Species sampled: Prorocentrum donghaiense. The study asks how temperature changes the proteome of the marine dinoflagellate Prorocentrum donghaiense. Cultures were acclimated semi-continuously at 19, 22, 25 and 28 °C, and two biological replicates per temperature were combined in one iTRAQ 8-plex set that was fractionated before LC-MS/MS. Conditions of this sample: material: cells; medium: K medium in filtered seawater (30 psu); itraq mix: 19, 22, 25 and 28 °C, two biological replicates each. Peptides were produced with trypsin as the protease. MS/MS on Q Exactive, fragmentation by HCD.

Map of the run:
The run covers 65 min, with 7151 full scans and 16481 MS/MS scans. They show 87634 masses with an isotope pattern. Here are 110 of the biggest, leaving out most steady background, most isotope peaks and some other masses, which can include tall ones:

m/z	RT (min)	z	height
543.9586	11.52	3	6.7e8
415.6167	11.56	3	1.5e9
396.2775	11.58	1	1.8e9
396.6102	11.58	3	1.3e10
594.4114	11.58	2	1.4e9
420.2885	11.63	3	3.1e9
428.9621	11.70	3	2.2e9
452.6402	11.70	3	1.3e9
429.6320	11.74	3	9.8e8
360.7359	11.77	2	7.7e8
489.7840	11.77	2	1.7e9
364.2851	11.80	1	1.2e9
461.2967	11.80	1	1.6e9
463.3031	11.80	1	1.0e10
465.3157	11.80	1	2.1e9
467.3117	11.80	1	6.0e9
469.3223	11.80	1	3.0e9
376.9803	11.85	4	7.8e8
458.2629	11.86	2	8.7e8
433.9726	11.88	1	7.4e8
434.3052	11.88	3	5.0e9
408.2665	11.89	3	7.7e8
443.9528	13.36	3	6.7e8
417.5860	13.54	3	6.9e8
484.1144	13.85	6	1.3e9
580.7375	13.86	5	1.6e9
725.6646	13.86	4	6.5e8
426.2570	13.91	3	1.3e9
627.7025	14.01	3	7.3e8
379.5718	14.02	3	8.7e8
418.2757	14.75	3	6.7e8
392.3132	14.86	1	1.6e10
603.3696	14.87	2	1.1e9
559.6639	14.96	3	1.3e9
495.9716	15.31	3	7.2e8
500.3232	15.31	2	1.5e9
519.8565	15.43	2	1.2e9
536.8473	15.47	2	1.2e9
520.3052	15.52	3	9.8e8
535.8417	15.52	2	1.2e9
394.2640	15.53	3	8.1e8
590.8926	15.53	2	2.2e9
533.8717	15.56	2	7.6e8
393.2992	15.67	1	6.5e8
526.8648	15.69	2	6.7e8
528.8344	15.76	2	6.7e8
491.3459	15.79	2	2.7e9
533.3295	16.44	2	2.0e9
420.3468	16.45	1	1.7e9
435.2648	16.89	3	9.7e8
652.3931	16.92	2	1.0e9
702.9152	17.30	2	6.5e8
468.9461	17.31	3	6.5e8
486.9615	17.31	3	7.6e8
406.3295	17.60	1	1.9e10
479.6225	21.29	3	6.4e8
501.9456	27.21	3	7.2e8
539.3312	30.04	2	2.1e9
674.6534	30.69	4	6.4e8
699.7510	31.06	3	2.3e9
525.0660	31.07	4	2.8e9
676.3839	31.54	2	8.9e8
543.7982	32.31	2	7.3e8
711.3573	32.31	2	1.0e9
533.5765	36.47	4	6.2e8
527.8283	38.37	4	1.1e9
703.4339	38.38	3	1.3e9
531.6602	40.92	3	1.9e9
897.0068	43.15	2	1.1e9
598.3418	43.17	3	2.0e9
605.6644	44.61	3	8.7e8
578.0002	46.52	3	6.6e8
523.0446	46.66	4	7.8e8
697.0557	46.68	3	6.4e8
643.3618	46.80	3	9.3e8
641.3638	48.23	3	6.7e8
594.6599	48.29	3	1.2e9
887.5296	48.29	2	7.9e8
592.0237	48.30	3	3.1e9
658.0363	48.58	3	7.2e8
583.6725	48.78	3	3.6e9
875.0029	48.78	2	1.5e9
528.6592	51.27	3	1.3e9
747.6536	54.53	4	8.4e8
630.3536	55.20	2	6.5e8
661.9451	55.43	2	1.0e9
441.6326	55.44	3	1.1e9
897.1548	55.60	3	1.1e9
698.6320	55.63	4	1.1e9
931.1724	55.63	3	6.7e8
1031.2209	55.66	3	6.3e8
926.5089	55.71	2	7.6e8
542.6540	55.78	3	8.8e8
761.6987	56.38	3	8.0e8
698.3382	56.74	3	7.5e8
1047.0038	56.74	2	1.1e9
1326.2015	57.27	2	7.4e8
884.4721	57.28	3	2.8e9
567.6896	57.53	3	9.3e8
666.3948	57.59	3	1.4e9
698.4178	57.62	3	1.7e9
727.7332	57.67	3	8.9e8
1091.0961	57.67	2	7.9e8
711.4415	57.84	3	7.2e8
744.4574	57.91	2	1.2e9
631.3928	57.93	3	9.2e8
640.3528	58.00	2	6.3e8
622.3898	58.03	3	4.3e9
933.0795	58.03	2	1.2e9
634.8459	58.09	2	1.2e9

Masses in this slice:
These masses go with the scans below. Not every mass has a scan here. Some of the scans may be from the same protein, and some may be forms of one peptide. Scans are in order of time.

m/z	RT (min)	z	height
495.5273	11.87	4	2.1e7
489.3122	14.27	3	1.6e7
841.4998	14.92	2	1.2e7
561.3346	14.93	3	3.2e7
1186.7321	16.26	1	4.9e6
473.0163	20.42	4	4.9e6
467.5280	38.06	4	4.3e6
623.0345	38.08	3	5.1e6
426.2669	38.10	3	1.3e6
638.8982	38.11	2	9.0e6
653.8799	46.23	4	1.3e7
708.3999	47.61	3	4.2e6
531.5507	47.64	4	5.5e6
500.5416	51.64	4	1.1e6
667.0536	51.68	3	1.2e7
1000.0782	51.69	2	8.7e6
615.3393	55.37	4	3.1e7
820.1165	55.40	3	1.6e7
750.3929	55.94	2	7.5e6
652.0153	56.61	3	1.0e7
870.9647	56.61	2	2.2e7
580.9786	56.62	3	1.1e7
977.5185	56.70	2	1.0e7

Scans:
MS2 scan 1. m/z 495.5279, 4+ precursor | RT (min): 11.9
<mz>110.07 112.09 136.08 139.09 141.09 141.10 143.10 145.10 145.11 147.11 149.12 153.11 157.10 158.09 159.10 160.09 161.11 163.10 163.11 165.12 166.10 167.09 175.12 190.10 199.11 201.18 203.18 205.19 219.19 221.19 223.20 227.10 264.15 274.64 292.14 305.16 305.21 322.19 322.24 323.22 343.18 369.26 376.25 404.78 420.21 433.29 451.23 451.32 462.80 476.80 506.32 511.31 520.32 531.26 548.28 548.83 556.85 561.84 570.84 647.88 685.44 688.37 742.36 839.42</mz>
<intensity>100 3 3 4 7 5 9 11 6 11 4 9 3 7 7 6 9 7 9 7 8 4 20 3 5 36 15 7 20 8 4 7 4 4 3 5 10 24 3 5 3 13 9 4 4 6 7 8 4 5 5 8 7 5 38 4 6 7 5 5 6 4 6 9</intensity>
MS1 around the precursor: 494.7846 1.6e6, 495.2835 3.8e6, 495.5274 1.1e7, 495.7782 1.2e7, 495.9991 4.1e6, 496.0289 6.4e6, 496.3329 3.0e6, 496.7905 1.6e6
Ranked matches:
#1 [iTRAQ8plex]-K[iTRAQ8plex]AGSSTPGHPEFR, probability 99%
From: Transketolase-like pyrimidine-binding domain-containing protein (PCOR1329_LOCUS22205, A0ABN9RN29, Prorocentrum cordatum)
Fragment assignments: 110.07 is imm(H), 548.28 is y4, 322.19 is y2, 175.12 is y1, 369.26 is b1²⁺, 305.21 is tag ion, 839.42 is y7, 511.31 is b5-H2O²⁺, 520.32 is b5²⁺, 561.84 is b6-H2O²⁺, 451.23 is y3, 227.10 is int PE, 158.09 is y1-NH3, 433.29 is b3²⁺, 742.36 is y6, 199.11 is int TP, 531.26 is y4-NH3, 647.88 is b8²⁺, 570.84 is b6²⁺, 305.16 is y2-NH3, 476.80 is b4²⁺, 404.78 is b2²⁺, 274.64 is y4²⁺, 420.21 is y7²⁺, 292.14 is int PGH, 112.09 is imm(R-NH3), 343.18 is y5²⁺

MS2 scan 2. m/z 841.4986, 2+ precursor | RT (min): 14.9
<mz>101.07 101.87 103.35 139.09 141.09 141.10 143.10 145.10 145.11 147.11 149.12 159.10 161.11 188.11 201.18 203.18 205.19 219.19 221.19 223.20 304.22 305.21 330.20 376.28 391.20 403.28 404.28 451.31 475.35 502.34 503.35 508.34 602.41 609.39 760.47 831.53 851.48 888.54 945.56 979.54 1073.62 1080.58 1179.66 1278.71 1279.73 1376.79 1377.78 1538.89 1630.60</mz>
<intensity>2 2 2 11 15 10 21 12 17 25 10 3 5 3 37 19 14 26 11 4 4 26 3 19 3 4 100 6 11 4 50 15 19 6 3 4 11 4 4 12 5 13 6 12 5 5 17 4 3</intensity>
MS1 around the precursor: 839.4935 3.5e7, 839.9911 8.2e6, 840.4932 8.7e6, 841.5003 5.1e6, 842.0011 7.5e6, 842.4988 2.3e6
Ranked matches:
#1 [iTRAQ8plex]-VVVTGAGGQTGK[iTRAQ8plex], probability 90%
From: NAD(P)-binding domain-containing protein (PCOR1329_LOCUS30618, A0ABN9SLG3, Prorocentrum cordatum)
Fragment assignments: 404.28 is b1, 503.35 is b2, 305.21 is tag ion, 376.28 is a1, 602.41 is b3, 508.34 is y2, 1080.58 is y9, 979.54 is y8, 1278.71 is y11, 851.48 is y6, 475.35 is a2, 451.31 is y1, 1179.66 is y10, 609.39 is y3, 1073.62 is b9, 831.53 is b6, 888.54 is b7, 945.56 is b8, 760.47 is b5, 101.07 is imm(Q)

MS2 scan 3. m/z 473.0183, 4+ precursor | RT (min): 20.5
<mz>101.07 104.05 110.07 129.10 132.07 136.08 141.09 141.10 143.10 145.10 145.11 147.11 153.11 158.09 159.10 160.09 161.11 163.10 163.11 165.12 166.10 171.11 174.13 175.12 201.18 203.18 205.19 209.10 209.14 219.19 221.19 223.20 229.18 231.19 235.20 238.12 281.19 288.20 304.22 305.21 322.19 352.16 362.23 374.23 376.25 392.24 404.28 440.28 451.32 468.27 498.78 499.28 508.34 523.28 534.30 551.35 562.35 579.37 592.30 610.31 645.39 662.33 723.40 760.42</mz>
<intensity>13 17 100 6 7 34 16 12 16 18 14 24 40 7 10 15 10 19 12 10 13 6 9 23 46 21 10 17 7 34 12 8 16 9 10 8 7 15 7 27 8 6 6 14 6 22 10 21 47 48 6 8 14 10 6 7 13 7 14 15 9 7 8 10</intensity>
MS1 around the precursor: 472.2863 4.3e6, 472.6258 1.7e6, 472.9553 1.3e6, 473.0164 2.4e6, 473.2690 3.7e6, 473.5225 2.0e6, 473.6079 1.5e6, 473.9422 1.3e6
Ranked matches:
#1 [iTRAQ8plex]-SMSVIAHVDHGK[iTRAQ8plex], probability 99%
From: Tr-type G domain-containing protein (PCOR1329_LOCUS72743, A0ABN9X609, Prorocentrum cordatum)
Fragment assignments: 110.07 is imm(H), 451.32 is y1, 305.21 is tag ion, 392.24 is b1, 104.05 is imm(M), 610.31 is b3, 592.30 is b3-H2O, 508.34 is y2, 523.28 is b2, 760.42 is y4, 645.39 is y3, 322.19 is int IAH, 534.30 is y7²⁺, 498.78 is y6²⁺, 352.16 is int HVD

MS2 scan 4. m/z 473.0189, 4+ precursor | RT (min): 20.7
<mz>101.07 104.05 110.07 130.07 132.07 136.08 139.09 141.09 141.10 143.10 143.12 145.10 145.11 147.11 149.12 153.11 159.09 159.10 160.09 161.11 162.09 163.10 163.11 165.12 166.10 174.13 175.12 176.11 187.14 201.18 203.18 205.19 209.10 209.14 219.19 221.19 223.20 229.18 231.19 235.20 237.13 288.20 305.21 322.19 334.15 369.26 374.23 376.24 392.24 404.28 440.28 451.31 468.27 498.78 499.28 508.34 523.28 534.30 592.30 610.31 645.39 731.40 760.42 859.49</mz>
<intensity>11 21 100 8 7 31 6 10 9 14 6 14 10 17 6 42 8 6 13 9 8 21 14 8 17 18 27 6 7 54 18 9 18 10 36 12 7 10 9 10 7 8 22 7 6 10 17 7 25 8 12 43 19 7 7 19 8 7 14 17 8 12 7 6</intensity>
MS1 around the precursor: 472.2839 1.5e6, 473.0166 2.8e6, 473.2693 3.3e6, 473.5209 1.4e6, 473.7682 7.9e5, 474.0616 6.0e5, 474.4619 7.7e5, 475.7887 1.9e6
The same precursor as scan 3 and at about the same time. The peaks in common include that scan's b2, b3, y1, y2, y3, y4, y6²⁺ and y7²⁺.
Ranked matches:
#1 [iTRAQ8plex]-SMSVIAHVDHGK[iTRAQ8plex], probability 99%
From: Tr-type G domain-containing protein (PCOR1329_LOCUS72743, A0ABN9X609, Prorocentrum cordatum)
Fragment assignments: 110.07 is imm(H), 451.31 is y1, 392.24 is b1, 305.21 is tag ion, 104.05 is imm(M), 508.34 is y2, 610.31 is b3, 592.30 is b3-H2O, 645.39 is y3, 523.28 is b2, 322.19 is int IAH, 499.28 is y6²⁺ iso1, 760.42 is y4, 498.78 is y6²⁺, 534.30 is y7²⁺, 859.49 is y5

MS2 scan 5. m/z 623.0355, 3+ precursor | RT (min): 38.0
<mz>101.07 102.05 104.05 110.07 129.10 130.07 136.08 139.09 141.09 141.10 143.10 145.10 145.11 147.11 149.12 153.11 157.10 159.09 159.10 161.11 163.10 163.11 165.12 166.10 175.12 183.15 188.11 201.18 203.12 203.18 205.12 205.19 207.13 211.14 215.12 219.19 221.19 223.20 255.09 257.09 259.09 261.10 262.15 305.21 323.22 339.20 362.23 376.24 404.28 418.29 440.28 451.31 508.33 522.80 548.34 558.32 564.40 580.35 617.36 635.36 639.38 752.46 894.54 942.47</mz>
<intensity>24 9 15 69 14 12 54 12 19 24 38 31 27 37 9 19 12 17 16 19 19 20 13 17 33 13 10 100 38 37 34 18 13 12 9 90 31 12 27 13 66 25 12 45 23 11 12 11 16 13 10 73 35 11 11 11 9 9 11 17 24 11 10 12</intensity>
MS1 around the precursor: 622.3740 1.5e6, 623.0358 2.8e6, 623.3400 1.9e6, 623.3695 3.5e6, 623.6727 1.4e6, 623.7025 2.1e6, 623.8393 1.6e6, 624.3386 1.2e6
Ranked matches:
#1 K[iTRAQ8plex]DSPLQAALMGK[iTRAQ8plex], probability 85%
#2 [iTRAQ8plex]-KDSPLQAALMGK[iTRAQ8plex], probability 5%
Positional isomers that this scan does not fully resolve.
From: Isoleucyl-tRNA synthetase (PCOR1329_LOCUS26076, A0ABN9S303, Prorocentrum cordatum)
Fragment assignments, taking the likeliest candidate: 451.31 is y1, 305.21 is tag ion, 508.33 is y2, 639.38 is y3, 101.07 is imm(Q), 635.36 is b3, 104.05 is imm(M), 752.46 is y4, 548.34 is b2, 522.80 is b7²⁺, 558.32 is b8²⁺, 617.36 is parent-NH3³⁺, 894.54 is y6

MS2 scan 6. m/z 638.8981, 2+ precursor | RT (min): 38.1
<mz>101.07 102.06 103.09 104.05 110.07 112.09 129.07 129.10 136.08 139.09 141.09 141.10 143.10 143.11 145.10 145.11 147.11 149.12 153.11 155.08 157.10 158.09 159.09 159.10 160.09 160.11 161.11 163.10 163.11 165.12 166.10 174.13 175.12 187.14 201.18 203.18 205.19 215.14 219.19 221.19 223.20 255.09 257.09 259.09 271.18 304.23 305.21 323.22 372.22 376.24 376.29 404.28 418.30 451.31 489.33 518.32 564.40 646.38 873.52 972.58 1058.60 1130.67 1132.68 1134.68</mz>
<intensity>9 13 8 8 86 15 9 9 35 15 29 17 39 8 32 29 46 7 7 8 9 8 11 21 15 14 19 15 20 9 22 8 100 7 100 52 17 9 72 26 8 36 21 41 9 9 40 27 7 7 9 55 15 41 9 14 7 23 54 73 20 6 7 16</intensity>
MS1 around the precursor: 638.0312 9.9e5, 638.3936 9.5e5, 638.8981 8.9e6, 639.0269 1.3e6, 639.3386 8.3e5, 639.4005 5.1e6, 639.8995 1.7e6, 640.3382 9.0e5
Ranked matches:
#1 [iTRAQ8plex]-VNLSAVTLR, probability 98%
From: PITH domain-containing protein (PCOR1329_LOCUS70899, A0ABN9WX23, Prorocentrum cordatum)
Fragment assignments: 175.12 is y1, 972.58 is b7-NH3, 404.28 is b1, 873.52 is y8, 646.38 is y6, 112.09 is imm(R-NH3), 518.32 is b2, 271.18 is y2-NH3, 376.29 is a1, 158.09 is y1-NH3, 372.22 is y3-NH3

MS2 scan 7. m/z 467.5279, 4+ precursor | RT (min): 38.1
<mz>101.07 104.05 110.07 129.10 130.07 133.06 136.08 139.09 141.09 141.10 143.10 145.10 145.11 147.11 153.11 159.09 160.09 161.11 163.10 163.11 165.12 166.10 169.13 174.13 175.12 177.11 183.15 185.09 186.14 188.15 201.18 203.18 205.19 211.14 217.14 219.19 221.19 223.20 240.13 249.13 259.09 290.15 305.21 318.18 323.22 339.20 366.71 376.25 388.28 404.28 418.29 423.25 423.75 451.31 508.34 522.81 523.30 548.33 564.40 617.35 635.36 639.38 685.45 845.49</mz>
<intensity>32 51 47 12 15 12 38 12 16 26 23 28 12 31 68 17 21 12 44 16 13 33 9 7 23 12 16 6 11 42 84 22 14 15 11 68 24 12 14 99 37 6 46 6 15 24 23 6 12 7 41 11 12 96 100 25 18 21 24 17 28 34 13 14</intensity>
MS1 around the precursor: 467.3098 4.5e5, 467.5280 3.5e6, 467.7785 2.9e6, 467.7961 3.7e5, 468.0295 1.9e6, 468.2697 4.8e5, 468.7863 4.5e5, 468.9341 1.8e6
The same neutral mass as scan 5, in a different charge state and at about the same time. The peaks in common include that scan's b2, b3, y1, y2 and y3.
Ranked matches:
#1 K[iTRAQ8plex]DSPLQAALMGK[iTRAQ8plex], probability 90%
#2 [iTRAQ8plex]-KDSPLQAALMGK[iTRAQ8plex], probability 5%
Positional isomers that this scan does not fully resolve.
From: Isoleucyl-tRNA synthetase (PCOR1329_LOCUS26076, A0ABN9S303, Prorocentrum cordatum)
Fragment assignments, taking the likeliest candidate: 508.34 is y2, 451.31 is y1, 104.05 is imm(M), 305.21 is tag ion, 639.38 is y3, 101.07 is imm(Q), 635.36 is b3, 366.71 is b4²⁺, 548.33 is b2, 617.35 is b3-H2O, 845.49 is b5, 423.75 is b5²⁺ iso1, 423.25 is b5²⁺, 318.18 is b3²⁺

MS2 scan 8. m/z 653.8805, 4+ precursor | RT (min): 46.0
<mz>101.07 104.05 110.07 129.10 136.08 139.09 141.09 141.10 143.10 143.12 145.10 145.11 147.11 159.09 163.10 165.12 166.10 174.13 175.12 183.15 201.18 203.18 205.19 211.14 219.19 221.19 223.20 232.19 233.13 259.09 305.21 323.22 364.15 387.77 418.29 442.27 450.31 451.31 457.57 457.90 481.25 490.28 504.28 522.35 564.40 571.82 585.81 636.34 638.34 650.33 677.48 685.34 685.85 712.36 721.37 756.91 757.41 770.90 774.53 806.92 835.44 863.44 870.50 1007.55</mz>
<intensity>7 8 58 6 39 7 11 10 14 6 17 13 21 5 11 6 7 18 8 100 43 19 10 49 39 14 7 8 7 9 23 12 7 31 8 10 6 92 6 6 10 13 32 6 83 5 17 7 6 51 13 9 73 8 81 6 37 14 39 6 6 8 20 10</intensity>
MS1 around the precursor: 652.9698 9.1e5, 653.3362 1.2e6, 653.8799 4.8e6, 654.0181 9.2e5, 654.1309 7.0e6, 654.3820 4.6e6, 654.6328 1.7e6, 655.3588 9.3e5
Ranked matches:
#1 [iTRAQ8plex]-HTVDIHYEAAVAGGIPIIK[iTRAQ8plex], probability 99%
From: Homoserine dehydrogenase (PCOR1329_LOCUS56700, A0ABN9VC85, Prorocentrum cordatum)
Fragment assignments: 183.15 is int IP-CO, 451.31 is y1, 564.40 is y2, 721.37 is b10²⁺, 685.85 is b9²⁺, 110.07 is imm(H), 650.33 is b8²⁺, 211.14 is int IP, 136.08 is imm(Y), 774.53 is y4, 757.41 is b4, 504.28 is b6²⁺, 387.77 is y4²⁺, 305.21 is tag ion, 870.50 is b5, 585.81 is b7²⁺, 770.90 is b11²⁺, 677.48 is y3, 481.25 is b10³⁺, 442.27 is b1, 1007.55 is b6, 712.36 is b10-H2O²⁺, 863.44 is b14²⁺, 364.15 is int YEA, 457.90 is b9³⁺ iso1, 457.57 is b9³⁺

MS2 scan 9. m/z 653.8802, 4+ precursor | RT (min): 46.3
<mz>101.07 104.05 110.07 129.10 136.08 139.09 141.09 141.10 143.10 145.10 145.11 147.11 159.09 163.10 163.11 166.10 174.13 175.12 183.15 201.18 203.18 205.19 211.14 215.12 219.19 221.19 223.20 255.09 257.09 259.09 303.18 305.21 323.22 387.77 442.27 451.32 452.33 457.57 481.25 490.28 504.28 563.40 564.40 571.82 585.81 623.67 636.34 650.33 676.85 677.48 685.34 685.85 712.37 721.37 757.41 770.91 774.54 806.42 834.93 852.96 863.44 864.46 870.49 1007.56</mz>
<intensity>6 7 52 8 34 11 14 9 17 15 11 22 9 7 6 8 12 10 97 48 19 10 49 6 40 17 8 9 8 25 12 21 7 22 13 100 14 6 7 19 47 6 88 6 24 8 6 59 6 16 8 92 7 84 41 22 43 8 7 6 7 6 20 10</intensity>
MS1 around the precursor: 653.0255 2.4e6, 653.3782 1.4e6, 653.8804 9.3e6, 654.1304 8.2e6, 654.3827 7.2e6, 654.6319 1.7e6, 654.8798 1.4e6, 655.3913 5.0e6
The same precursor as scan 8 and at about the same time. Shared peaks include that scan's b10²⁺, b10³⁺, b14²⁺, y1, y2, y3, y4 and y4²⁺.
Ranked matches:
#1 [iTRAQ8plex]-HTVDIHYEAAVAGGIPIIK[iTRAQ8plex], probability 99%
From: Homoserine dehydrogenase (PCOR1329_LOCUS56700, A0ABN9VC85, Prorocentrum cordatum)
Fragment assignments: 451.32 is y1, 183.15 is int IP-CO, 685.85 is b9²⁺, 564.40 is y2, 721.37 is b10²⁺, 650.33 is b8²⁺, 110.07 is imm(H), 211.14 is int IP, 504.28 is b6²⁺, 774.54 is y4, 757.41 is b4, 136.08 is imm(Y), 585.81 is b7²⁺, 387.77 is y4²⁺, 305.21 is tag ion, 870.49 is b5, 677.48 is y3, 442.27 is b1, 1007.56 is b6, 806.42 is b12²⁺, 712.37 is b10-H2O²⁺, 481.25 is b10³⁺, 863.44 is b14²⁺, 834.93 is b13²⁺, 676.85 is b9-H2O²⁺, 457.57 is b9³⁺

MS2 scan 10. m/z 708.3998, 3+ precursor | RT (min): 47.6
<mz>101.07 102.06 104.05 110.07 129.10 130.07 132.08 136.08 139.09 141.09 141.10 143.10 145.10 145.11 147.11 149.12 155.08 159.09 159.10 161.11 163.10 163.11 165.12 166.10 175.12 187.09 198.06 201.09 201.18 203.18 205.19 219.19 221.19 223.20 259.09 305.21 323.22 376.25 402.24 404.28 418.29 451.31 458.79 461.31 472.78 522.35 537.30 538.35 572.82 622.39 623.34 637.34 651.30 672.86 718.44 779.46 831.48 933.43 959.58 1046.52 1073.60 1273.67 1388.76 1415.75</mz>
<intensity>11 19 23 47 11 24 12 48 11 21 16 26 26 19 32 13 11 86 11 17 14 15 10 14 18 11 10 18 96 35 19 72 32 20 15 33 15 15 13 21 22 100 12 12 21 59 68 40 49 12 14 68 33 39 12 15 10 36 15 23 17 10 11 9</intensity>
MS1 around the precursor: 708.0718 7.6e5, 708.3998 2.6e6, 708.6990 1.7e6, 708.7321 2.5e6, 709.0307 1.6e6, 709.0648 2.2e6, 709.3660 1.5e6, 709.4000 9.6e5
Ranked matches:
#1 [iTRAQ8plex]-RPSWLEAEAAWAK[iTRAQ8plex], probability 99%
From: Uncharacterized protein (PCOR1329_LOCUS15038, A0ABN9QVV5, Prorocentrum cordatum)
Fragment assignments: 451.31 is y1, 159.09 is imm(W), 637.34 is b8²⁺, 537.30 is b6²⁺, 522.35 is y2, 572.82 is b7²⁺, 672.86 is b9²⁺, 305.21 is tag ion, 472.78 is b5²⁺, 102.06 is imm(E), 1073.60 is b6, 779.46 is y4, 461.31 is b1, 831.48 is b4, 1273.67 is b8, 1415.75 is b10

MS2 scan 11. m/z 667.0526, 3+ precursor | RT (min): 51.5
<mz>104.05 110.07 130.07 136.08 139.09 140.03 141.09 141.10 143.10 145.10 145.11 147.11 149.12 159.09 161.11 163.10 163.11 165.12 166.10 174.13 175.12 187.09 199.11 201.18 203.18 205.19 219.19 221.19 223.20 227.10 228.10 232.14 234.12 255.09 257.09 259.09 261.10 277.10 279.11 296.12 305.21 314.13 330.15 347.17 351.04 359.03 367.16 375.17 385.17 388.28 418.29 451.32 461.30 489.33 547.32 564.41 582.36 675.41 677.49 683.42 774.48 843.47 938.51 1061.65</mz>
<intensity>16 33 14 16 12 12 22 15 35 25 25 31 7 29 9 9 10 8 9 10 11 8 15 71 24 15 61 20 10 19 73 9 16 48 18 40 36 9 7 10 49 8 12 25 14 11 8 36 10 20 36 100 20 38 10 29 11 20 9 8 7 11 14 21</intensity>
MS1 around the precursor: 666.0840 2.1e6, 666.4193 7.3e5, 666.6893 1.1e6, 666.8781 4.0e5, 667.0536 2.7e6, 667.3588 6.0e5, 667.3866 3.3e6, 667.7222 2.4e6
Ranked matches:
#1 [Acetyl]-ANFMK[iTRAQ8plex]PESALLK[iTRAQ8plex], probability 99%
From: PCI domain-containing protein (PCOR1329_LOCUS43059, A0ABN9TZS1, Prorocentrum cordatum)
Fragment assignments: 451.32 is y1, 228.10 is b2, 305.21 is tag ion, 375.17 is b3, 564.41 is y2, 347.17 is a3, 1061.65 is y7, 104.05 is imm(M), 938.51 is b5, 296.12 is int PES-H2O, 385.17 is int PESA, 677.49 is y3, 314.13 is int PES

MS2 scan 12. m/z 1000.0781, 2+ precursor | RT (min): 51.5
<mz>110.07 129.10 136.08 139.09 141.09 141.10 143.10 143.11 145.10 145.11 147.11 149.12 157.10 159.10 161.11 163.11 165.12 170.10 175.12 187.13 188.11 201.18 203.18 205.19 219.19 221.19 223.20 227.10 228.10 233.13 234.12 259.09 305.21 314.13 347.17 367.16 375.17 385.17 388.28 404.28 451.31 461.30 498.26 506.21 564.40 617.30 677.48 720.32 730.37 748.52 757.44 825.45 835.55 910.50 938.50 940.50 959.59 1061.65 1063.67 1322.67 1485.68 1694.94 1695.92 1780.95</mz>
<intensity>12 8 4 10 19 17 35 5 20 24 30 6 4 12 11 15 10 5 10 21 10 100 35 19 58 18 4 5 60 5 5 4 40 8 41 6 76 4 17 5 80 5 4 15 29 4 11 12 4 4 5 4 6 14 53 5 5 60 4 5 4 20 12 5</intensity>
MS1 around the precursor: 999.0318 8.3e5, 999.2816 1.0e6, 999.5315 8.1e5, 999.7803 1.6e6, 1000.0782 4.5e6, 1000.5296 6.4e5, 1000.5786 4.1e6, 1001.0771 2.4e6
Same neutral mass as scan 11, at another charge and at about the same time. The peaks in common include that scan's b2, b3, b5, y1, y2, y3 and y7.
Ranked matches:
#1 [Acetyl]-ANFMK[iTRAQ8plex]PESALLK[iTRAQ8plex], probability 99%
From: PCI domain-containing protein (PCOR1329_LOCUS43059, A0ABN9TZS1, Prorocentrum cordatum)
Fragment assignments: 451.31 is y1, 375.17 is b3, 1061.65 is y7, 228.10 is b2, 938.50 is b5, 347.17 is a3, 305.21 is tag ion, 564.40 is y2, 506.21 is b4, 677.48 is y3, 314.13 is int PES, 835.55 is y5, 1322.67 is b9, 748.52 is y4, 825.45 is int NFMK[iTRAQ8plex], 385.17 is int PESA

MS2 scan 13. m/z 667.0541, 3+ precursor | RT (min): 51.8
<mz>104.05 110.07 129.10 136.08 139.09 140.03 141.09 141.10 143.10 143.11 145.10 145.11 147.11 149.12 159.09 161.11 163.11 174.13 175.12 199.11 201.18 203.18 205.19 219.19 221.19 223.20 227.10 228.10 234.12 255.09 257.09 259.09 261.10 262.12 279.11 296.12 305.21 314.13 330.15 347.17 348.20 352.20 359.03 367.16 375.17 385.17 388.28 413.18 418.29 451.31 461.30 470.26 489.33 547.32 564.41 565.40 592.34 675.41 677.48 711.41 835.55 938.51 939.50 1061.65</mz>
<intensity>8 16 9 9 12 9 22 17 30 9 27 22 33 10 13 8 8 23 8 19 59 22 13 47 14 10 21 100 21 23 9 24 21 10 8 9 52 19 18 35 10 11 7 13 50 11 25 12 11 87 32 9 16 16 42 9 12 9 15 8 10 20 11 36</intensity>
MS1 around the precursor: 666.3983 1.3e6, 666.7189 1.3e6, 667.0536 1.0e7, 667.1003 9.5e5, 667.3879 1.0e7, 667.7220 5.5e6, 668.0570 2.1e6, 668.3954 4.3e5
The same neutral mass as scan 12, in a different charge state and at about the same time. Shared peaks include scan 12's b2, b3, b5, y1, y2, y3, y5 and y7.
Ranked matches:
#1 [Acetyl]-ANFMK[iTRAQ8plex]PESALLK[iTRAQ8plex], probability 99%
From: PCI domain-containing protein (PCOR1329_LOCUS43059, A0ABN9TZS1, Prorocentrum cordatum)
Fragment assignments: 228.10 is b2, 451.31 is y1, 305.21 is tag ion, 375.17 is b3, 564.41 is y2, 1061.65 is y7, 347.17 is a3, 938.51 is b5, 314.13 is int PES, 677.48 is y3, 385.17 is int PESA, 835.55 is y5, 296.12 is int PES-H2O, 711.41 is int FMK[iTRAQ8plex], 104.05 is imm(M)

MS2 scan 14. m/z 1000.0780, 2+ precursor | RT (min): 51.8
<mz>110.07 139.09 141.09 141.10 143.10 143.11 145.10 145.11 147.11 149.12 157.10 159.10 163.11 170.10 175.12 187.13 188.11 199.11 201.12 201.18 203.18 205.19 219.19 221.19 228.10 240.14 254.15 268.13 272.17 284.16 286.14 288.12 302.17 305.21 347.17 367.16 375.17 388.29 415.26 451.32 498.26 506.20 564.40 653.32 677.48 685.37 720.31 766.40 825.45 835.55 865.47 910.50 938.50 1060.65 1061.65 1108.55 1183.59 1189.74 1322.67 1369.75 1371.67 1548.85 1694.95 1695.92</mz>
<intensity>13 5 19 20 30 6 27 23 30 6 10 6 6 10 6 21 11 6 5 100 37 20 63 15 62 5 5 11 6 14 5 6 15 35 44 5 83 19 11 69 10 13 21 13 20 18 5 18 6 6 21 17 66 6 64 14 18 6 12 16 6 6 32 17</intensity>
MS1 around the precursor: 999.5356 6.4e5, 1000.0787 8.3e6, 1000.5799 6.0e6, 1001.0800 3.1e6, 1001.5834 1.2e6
Same precursor as scan 12 and at about the same time. The peaks in common include scan 12's b4, b5, b9, y1, y2, y3, y5 and y7.
Ranked matches:
#1 [Acetyl]-ANFMK[iTRAQ8plex]PESALLK[iTRAQ8plex], probability 99%
From: PCI domain-containing protein (PCOR1329_LOCUS43059, A0ABN9TZS1, Prorocentrum cordatum)
Fragment assignments: 375.17 is b3, 451.32 is y1, 938.50 is b5, 1061.65 is y7, 228.10 is b2, 347.17 is a3, 305.21 is tag ion, 564.40 is y2, 677.48 is y3, 766.40 is b11-NH3²⁺, 910.50 is a5, 506.20 is b4, 653.32 is b9-NH3²⁺, 1322.67 is b9, 498.26 is int PESAL, 835.55 is y5, 288.12 is int ESA, 825.45 is int NFMK[iTRAQ8plex], 1548.85 is b11

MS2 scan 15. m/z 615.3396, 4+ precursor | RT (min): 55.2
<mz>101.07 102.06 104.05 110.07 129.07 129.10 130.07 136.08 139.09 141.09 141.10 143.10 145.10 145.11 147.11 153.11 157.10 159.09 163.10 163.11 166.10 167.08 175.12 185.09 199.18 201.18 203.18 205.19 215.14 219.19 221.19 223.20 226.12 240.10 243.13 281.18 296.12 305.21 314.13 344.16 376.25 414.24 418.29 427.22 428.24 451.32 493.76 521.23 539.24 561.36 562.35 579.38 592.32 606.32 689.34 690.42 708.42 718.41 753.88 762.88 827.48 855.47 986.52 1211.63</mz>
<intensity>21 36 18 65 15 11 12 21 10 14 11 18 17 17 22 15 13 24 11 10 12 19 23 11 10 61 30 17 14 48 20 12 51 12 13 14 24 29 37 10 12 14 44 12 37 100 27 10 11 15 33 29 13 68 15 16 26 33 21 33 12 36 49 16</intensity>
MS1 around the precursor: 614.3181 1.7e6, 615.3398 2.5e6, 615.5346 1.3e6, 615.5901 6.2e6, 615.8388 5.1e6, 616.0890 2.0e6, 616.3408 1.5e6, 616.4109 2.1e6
Ranked matches:
#1 [iTRAQ8plex]-LWNHMPQPSELLEQK[iTRAQ8plex], probability 99%
From: Rab3 GTPase-activating protein catalytic subunit (PCOR1329_LOCUS35719, A0ABN9T5W7, Prorocentrum cordatum)
Fragment assignments: 451.32 is y1, 606.32 is b7²⁺, 110.07 is imm(H), 226.12 is int PQ, 986.52 is b5, 418.29 is b1, 314.13 is int PSE, 428.24 is b4²⁺, 102.06 is imm(E), 855.47 is b4, 762.88 is b10²⁺, 718.41 is b3, 562.35 is y2-NH3, 305.21 is tag ion, 579.38 is y2, 493.76 is b5²⁺, 708.42 is y3, 296.12 is int PSE-H2O, 159.09 is imm(W), 101.07 is imm(Q), 753.88 is b10-H2O²⁺, 167.08 is int PS-H2O, 104.05 is imm(M), 1211.63 is b7, 690.42 is a3, 561.36 is y2-H2O, 215.14 is int EL-CO, 243.13 is int EL, 157.10 is int PS-CO, 427.22 is int PSEL, 827.48 is a4, 185.09 is int PS, 539.24 is int PQPSE

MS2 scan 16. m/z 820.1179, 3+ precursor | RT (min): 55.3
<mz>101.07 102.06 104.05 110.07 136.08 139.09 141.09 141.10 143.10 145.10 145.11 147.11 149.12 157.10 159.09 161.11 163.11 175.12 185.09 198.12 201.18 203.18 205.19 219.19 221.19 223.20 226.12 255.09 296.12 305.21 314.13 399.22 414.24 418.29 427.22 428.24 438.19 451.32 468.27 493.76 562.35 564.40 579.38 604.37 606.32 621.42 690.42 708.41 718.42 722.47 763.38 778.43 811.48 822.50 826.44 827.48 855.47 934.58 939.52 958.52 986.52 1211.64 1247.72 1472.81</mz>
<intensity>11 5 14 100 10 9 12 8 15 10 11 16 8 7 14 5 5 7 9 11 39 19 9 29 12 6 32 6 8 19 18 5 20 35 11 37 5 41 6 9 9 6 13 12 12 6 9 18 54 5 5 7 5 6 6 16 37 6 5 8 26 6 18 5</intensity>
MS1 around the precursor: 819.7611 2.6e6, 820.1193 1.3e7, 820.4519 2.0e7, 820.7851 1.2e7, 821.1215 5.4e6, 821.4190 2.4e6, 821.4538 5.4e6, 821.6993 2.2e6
The same neutral mass as scan 15, in a different charge state and at about the same time. Shared peaks include that scan's b4²⁺, b5, b5²⁺, b7, b7²⁺, y1, y2 and y3.
Ranked matches:
#1 [iTRAQ8plex]-LWNHMPQPSELLEQK[iTRAQ8plex], probability 99%
From: Rab3 GTPase-activating protein catalytic subunit (PCOR1329_LOCUS35719, A0ABN9T5W7, Prorocentrum cordatum)
Fragment assignments: 110.07 is imm(H), 718.42 is b3, 451.32 is y1, 428.24 is b4²⁺, 855.47 is b4, 418.29 is b1, 226.12 is int PQ, 986.52 is b5, 1247.72 is y8, 314.13 is int PSE, 708.41 is y3, 827.48 is a4, 159.09 is imm(W), 104.05 is imm(M), 579.38 is y2, 604.37 is b2, 606.32 is b7²⁺, 198.12 is int PQ-CO, 101.07 is imm(Q), 427.22 is int PSEL, 185.09 is int PS, 690.42 is a3, 493.76 is b5²⁺, 562.35 is y2-NH3, 296.12 is int PSE-H2O, 958.52 is a5, 157.10 is int PS-CO, 1211.64 is b7, 934.58 is y5, 1472.81 is y10, 102.06 is imm(E), 438.19 is int WNH

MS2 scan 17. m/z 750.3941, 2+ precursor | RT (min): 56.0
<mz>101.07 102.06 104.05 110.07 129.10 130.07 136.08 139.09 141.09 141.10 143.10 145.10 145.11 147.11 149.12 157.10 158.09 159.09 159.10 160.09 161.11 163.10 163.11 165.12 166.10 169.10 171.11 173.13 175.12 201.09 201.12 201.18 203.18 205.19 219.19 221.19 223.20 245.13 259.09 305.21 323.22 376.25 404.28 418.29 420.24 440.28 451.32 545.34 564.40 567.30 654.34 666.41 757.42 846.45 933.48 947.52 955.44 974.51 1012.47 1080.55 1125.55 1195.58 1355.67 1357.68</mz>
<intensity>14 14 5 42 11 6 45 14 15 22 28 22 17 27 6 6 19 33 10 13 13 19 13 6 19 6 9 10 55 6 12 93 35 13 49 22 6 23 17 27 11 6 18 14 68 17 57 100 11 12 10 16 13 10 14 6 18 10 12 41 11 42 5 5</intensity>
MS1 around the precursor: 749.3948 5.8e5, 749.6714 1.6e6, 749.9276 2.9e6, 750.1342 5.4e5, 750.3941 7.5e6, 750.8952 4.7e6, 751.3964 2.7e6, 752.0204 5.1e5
Ranked matches:
#1 [iTRAQ8plex]-DFSWDGLLSR, probability 99%
From: cGMP-dependent protein kinase (PCOR1329_LOCUS21777, A0ABN9RLA3, Prorocentrum cordatum)
Fragment assignments: 545.34 is y5, 420.24 is b1, 175.12 is y1, 1080.55 is y9, 159.09 is imm(W), 305.21 is tag ion, 245.13 is y2-NH3, 158.09 is y1-NH3, 955.44 is b5, 933.48 is y8, 1012.47 is b6, 567.30 is b2, 1125.55 is b7, 654.34 is b3, 846.45 is y7

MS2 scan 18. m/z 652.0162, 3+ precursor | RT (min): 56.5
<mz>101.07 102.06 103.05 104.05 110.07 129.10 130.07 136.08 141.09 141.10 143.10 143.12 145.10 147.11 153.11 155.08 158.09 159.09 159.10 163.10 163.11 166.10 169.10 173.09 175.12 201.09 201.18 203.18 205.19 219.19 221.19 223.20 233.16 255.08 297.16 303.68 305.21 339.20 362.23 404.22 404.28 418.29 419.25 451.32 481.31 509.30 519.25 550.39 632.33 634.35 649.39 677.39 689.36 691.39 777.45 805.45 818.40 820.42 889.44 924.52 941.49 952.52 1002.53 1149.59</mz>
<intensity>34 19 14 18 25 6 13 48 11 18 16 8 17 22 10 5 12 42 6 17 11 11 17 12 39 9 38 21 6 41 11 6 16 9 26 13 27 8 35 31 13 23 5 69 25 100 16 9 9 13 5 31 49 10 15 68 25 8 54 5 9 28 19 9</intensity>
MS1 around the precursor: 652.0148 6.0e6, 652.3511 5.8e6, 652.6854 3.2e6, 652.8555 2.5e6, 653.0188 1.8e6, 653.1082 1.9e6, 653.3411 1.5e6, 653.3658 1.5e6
Ranked matches:
#1 [iTRAQ8plex]-GFPAQFIAEGLDQTR, probability 99%
From: Isoleucyl-tRNA synthetase (PCOR1329_LOCUS26076, A0ABN9S303, Prorocentrum cordatum)
Fragment assignments: 509.30 is b2, 805.45 is b5, 889.44 is y8, 689.36 is y6, 175.12 is y1, 362.23 is b1, 101.07 is imm(Q), 677.39 is b4, 404.22 is y3, 952.52 is b6, 305.21 is tag ion, 297.16 is int PAQ, 481.31 is a2, 818.40 is y7, 102.06 is imm(E), 1002.53 is y9, 141.10 is int PA-CO, 169.10 is int PA, 519.25 is y4, 777.45 is a5, 158.09 is y1-NH3, 173.09 is int AE-CO, 1149.59 is y10, 201.09 is int AE, 632.33 is y5, 924.52 is a6, 649.39 is a4

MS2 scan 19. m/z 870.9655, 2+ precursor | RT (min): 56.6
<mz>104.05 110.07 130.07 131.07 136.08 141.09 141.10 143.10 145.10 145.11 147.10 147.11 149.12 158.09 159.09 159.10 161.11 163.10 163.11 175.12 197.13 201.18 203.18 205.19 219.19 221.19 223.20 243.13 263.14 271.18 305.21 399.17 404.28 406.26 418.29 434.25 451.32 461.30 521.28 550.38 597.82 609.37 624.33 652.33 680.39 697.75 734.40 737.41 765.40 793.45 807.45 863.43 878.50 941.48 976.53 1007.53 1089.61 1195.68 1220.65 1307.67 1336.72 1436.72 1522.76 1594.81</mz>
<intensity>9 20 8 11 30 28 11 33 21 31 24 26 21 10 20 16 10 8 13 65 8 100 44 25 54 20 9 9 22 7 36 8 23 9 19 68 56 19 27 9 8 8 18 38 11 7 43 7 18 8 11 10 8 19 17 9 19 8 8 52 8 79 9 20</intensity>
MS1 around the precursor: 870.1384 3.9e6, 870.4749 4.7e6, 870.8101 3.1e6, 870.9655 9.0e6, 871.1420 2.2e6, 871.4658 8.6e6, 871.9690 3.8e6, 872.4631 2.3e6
Ranked matches:
#1 [iTRAQ8plex]-ESMILEANNFLR, probability 99%
From: Isoleucyl-tRNA synthetase (PCOR1329_LOCUS26076, A0ABN9S303, Prorocentrum cordatum)
Fragment assignments: 1436.72 is b10-NH3, 434.25 is b1, 175.12 is y1, 1307.67 is y11, 734.40 is y6, 652.33 is b3, 521.28 is b2, 1089.61 is y9, 624.33 is a3, 765.40 is b4, 976.53 is y8, 158.09 is y1-NH3, 863.43 is y7, 104.05 is imm(M), 1007.53 is b6, 406.26 is a1, 878.50 is b5, 1220.65 is y10, 271.18 is y2-NH3

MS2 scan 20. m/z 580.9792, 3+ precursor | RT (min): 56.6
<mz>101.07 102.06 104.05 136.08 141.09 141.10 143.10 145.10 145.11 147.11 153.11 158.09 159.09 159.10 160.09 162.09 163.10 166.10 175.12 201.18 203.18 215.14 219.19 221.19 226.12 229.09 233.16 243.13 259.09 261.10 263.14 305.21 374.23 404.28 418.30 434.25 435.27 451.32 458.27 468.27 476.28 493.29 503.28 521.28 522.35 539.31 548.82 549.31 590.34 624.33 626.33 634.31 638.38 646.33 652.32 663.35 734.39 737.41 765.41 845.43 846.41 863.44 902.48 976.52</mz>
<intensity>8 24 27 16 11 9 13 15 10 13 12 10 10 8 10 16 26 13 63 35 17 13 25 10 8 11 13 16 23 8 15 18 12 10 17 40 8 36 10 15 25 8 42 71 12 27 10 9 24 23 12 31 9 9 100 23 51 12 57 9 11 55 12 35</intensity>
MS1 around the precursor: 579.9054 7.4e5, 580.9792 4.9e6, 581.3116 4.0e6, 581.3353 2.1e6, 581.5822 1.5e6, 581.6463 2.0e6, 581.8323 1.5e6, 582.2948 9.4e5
The same neutral mass as scan 19, at another charge and at about the same time. Recurring here: that scan's b1, b2, b3, b4, y1, y6, y7 and y8.
Ranked matches:
#1 [iTRAQ8plex]-ESMILEANNFLR, probability 99%
From: Isoleucyl-tRNA synthetase (PCOR1329_LOCUS26076, A0ABN9S303, Prorocentrum cordatum)
Fragment assignments: 652.32 is b3, 521.28 is b2, 175.12 is y1, 765.41 is b4, 863.44 is y7, 734.39 is y6, 503.28 is b2-H2O, 434.25 is b1, 976.52 is y8, 634.31 is b3-H2O, 104.05 is imm(M), 102.06 is imm(E), 624.33 is a3, 663.35 is y5, 305.21 is tag ion, 243.13 is int LE, 215.14 is int LE-CO, 737.41 is a4, 846.41 is y7-NH3, 229.09 is int NN, 158.09 is y1-NH3, 845.43 is y7-H2O, 549.31 is y4, 646.33 is y5-NH3, 435.27 is y3, 493.29 is a2

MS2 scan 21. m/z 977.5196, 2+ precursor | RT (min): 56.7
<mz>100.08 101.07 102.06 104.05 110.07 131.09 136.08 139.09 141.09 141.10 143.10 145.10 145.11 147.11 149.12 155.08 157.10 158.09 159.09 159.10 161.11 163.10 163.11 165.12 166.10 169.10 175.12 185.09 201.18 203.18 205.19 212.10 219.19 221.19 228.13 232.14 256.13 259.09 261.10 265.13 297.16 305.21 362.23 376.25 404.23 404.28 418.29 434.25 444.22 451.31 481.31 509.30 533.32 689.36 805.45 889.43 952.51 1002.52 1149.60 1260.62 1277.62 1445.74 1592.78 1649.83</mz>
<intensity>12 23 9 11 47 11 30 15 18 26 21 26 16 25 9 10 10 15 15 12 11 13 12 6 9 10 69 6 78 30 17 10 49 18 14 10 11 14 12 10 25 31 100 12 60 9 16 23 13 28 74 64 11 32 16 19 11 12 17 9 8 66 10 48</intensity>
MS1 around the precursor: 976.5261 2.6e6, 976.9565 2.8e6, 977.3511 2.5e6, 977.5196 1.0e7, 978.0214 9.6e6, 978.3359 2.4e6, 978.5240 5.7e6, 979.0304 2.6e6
Same neutral mass as scan 18, in a different charge state and at about the same time. Recurring here: that scan's b5, b6, y1, y3, y6, y8, y9 and y10.
Ranked matches:
#1 [iTRAQ8plex]-GFPAQFIAEGLDQTR, probability 99%
From: Isoleucyl-tRNA synthetase (PCOR1329_LOCUS26076, A0ABN9S303, Prorocentrum cordatum)
Fragment assignments: 362.23 is b1, 481.31 is a2, 175.12 is y1, 1445.74 is y13, 509.30 is b2, 404.23 is y3, 689.36 is y6, 305.21 is tag ion, 297.16 is int PAQ, 101.07 is imm(Q), 889.43 is y8, 1149.60 is y10, 805.45 is b5, 158.09 is y1-NH3, 444.22 is int FPAQ, 1002.52 is y9, 952.51 is b6, 1592.78 is y14, 102.06 is imm(E), 1260.62 is y11-NH3

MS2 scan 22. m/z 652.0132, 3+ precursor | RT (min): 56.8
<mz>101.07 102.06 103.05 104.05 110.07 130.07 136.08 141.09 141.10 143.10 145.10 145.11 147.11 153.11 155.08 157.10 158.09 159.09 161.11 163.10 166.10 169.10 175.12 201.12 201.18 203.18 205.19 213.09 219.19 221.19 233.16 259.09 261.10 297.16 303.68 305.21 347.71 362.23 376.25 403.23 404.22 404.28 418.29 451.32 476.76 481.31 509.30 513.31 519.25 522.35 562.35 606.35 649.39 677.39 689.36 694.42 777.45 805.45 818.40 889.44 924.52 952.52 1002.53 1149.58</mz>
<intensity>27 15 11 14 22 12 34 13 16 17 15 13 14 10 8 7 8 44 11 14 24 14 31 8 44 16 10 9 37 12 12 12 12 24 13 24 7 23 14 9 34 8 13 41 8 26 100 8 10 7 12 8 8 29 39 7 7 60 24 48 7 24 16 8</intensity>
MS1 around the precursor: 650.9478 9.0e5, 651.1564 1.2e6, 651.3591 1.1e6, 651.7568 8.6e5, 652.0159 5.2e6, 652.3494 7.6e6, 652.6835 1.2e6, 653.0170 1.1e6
The same neutral mass as scan 21, at another charge and at about the same time. The peaks in common include that scan's b5, b6, y1, y3, y6, y8, y9 and y10.
Ranked matches:
#1 [iTRAQ8plex]-GFPAQFIAEGLDQTR, probability 99%
From: Isoleucyl-tRNA synthetase (PCOR1329_LOCUS26076, A0ABN9S303, Prorocentrum cordatum)
Fragment assignments: 509.30 is b2, 805.45 is b5, 889.44 is y8, 689.36 is y6, 404.22 is y3, 175.12 is y1, 677.39 is b4, 101.07 is imm(Q), 481.31 is a2, 297.16 is int PAQ, 952.52 is b6, 305.21 is tag ion, 818.40 is y7, 362.23 is b1, 1002.53 is y9, 102.06 is imm(E), 519.25 is y4, 158.09 is y1-NH3, 649.39 is a4, 1149.58 is y10, 606.35 is b3, 777.45 is a5, 924.52 is a6

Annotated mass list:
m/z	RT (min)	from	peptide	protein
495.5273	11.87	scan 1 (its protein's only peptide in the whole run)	[iTRAQ8plex]-K[iTRAQ8plex]AGSSTPGHPEFR	Transketolase-like pyrimidine-binding domain-containing protein (A0ABN9RN29) (rests on one peptide)
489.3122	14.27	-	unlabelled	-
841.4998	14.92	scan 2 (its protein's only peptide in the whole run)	[iTRAQ8plex]-VVVTGAGGQTGK[iTRAQ8plex]	NAD(P)-binding domain-containing protein (A0ABN9SLG3) (rests on one peptide)
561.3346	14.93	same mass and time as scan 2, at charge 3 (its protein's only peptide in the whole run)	[iTRAQ8plex]-VVVTGAGGQTGK[iTRAQ8plex]	NAD(P)-binding domain-containing protein (A0ABN9SLG3) (rests on one peptide)
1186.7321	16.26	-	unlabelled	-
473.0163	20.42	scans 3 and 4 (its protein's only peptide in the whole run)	[iTRAQ8plex]-SMSVIAHVDHGK[iTRAQ8plex]	Tr-type G domain-containing protein (A0ABN9X609) (rests on one peptide)
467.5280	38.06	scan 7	K[iTRAQ8plex]DSPLQAALMGK[iTRAQ8plex] (site uncertain)	Isoleucyl-tRNA synthetase (A0ABN9S303)
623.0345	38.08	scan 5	K[iTRAQ8plex]DSPLQAALMGK[iTRAQ8plex] (site uncertain)	Isoleucyl-tRNA synthetase (A0ABN9S303)
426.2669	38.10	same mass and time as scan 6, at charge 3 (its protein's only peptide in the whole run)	[iTRAQ8plex]-VNLSAVTLR	PITH domain-containing protein (A0ABN9WX23) (rests on one peptide)
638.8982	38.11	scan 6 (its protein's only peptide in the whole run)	[iTRAQ8plex]-VNLSAVTLR	PITH domain-containing protein (A0ABN9WX23) (rests on one peptide)
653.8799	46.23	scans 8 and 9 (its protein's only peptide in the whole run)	[iTRAQ8plex]-HTVDIHYEAAVAGGIPIIK[iTRAQ8plex]	Homoserine dehydrogenase (A0ABN9VC85) (rests on one peptide)
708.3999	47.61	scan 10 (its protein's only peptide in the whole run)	[iTRAQ8plex]-RPSWLEAEAAWAK[iTRAQ8plex]	Uncharacterized protein (A0ABN9QVV5) (rests on one peptide)
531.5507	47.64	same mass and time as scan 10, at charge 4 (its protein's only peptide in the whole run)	[iTRAQ8plex]-RPSWLEAEAAWAK[iTRAQ8plex]	Uncharacterized protein (A0ABN9QVV5) (rests on one peptide)
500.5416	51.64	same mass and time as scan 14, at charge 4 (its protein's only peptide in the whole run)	[Acetyl]-ANFMK[iTRAQ8plex]PESALLK[iTRAQ8plex]	PCI domain-containing protein (A0ABN9TZS1) (rests on one peptide)
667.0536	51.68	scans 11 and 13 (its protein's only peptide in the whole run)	[Acetyl]-ANFMK[iTRAQ8plex]PESALLK[iTRAQ8plex]	PCI domain-containing protein (A0ABN9TZS1) (rests on one peptide)
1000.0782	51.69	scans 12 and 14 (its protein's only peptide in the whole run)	[Acetyl]-ANFMK[iTRAQ8plex]PESALLK[iTRAQ8plex]	PCI domain-containing protein (A0ABN9TZS1) (rests on one peptide)
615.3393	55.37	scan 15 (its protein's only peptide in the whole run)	[iTRAQ8plex]-LWNHMPQPSELLEQK[iTRAQ8plex]	Rab3 GTPase-activating protein catalytic subunit (A0ABN9T5W7) (rests on one peptide)
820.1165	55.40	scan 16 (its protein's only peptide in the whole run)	[iTRAQ8plex]-LWNHMPQPSELLEQK[iTRAQ8plex]	Rab3 GTPase-activating protein catalytic subunit (A0ABN9T5W7) (rests on one peptide)
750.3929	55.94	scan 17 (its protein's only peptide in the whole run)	[iTRAQ8plex]-DFSWDGLLSR	cGMP-dependent protein kinase (A0ABN9RLA3) (rests on one peptide)
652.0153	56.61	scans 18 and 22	[iTRAQ8plex]-GFPAQFIAEGLDQTR	Isoleucyl-tRNA synthetase (A0ABN9S303)
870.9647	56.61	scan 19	[iTRAQ8plex]-ESMILEANNFLR	Isoleucyl-tRNA synthetase (A0ABN9S303)
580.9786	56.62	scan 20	[iTRAQ8plex]-ESMILEANNFLR	Isoleucyl-tRNA synthetase (A0ABN9S303)
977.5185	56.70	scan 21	[iTRAQ8plex]-GFPAQFIAEGLDQTR	Isoleucyl-tRNA synthetase (A0ABN9S303)

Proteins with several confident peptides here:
- Scans 5, 7, 18, 19, 20, 21 and 22: 3 peptides of Isoleucyl-tRNA synthetase (PCOR1329_LOCUS26076, A0ABN9S303, Prorocentrum cordatum). These scans cover residues 153-167, 618-629 and 930-941 of its 965 residues.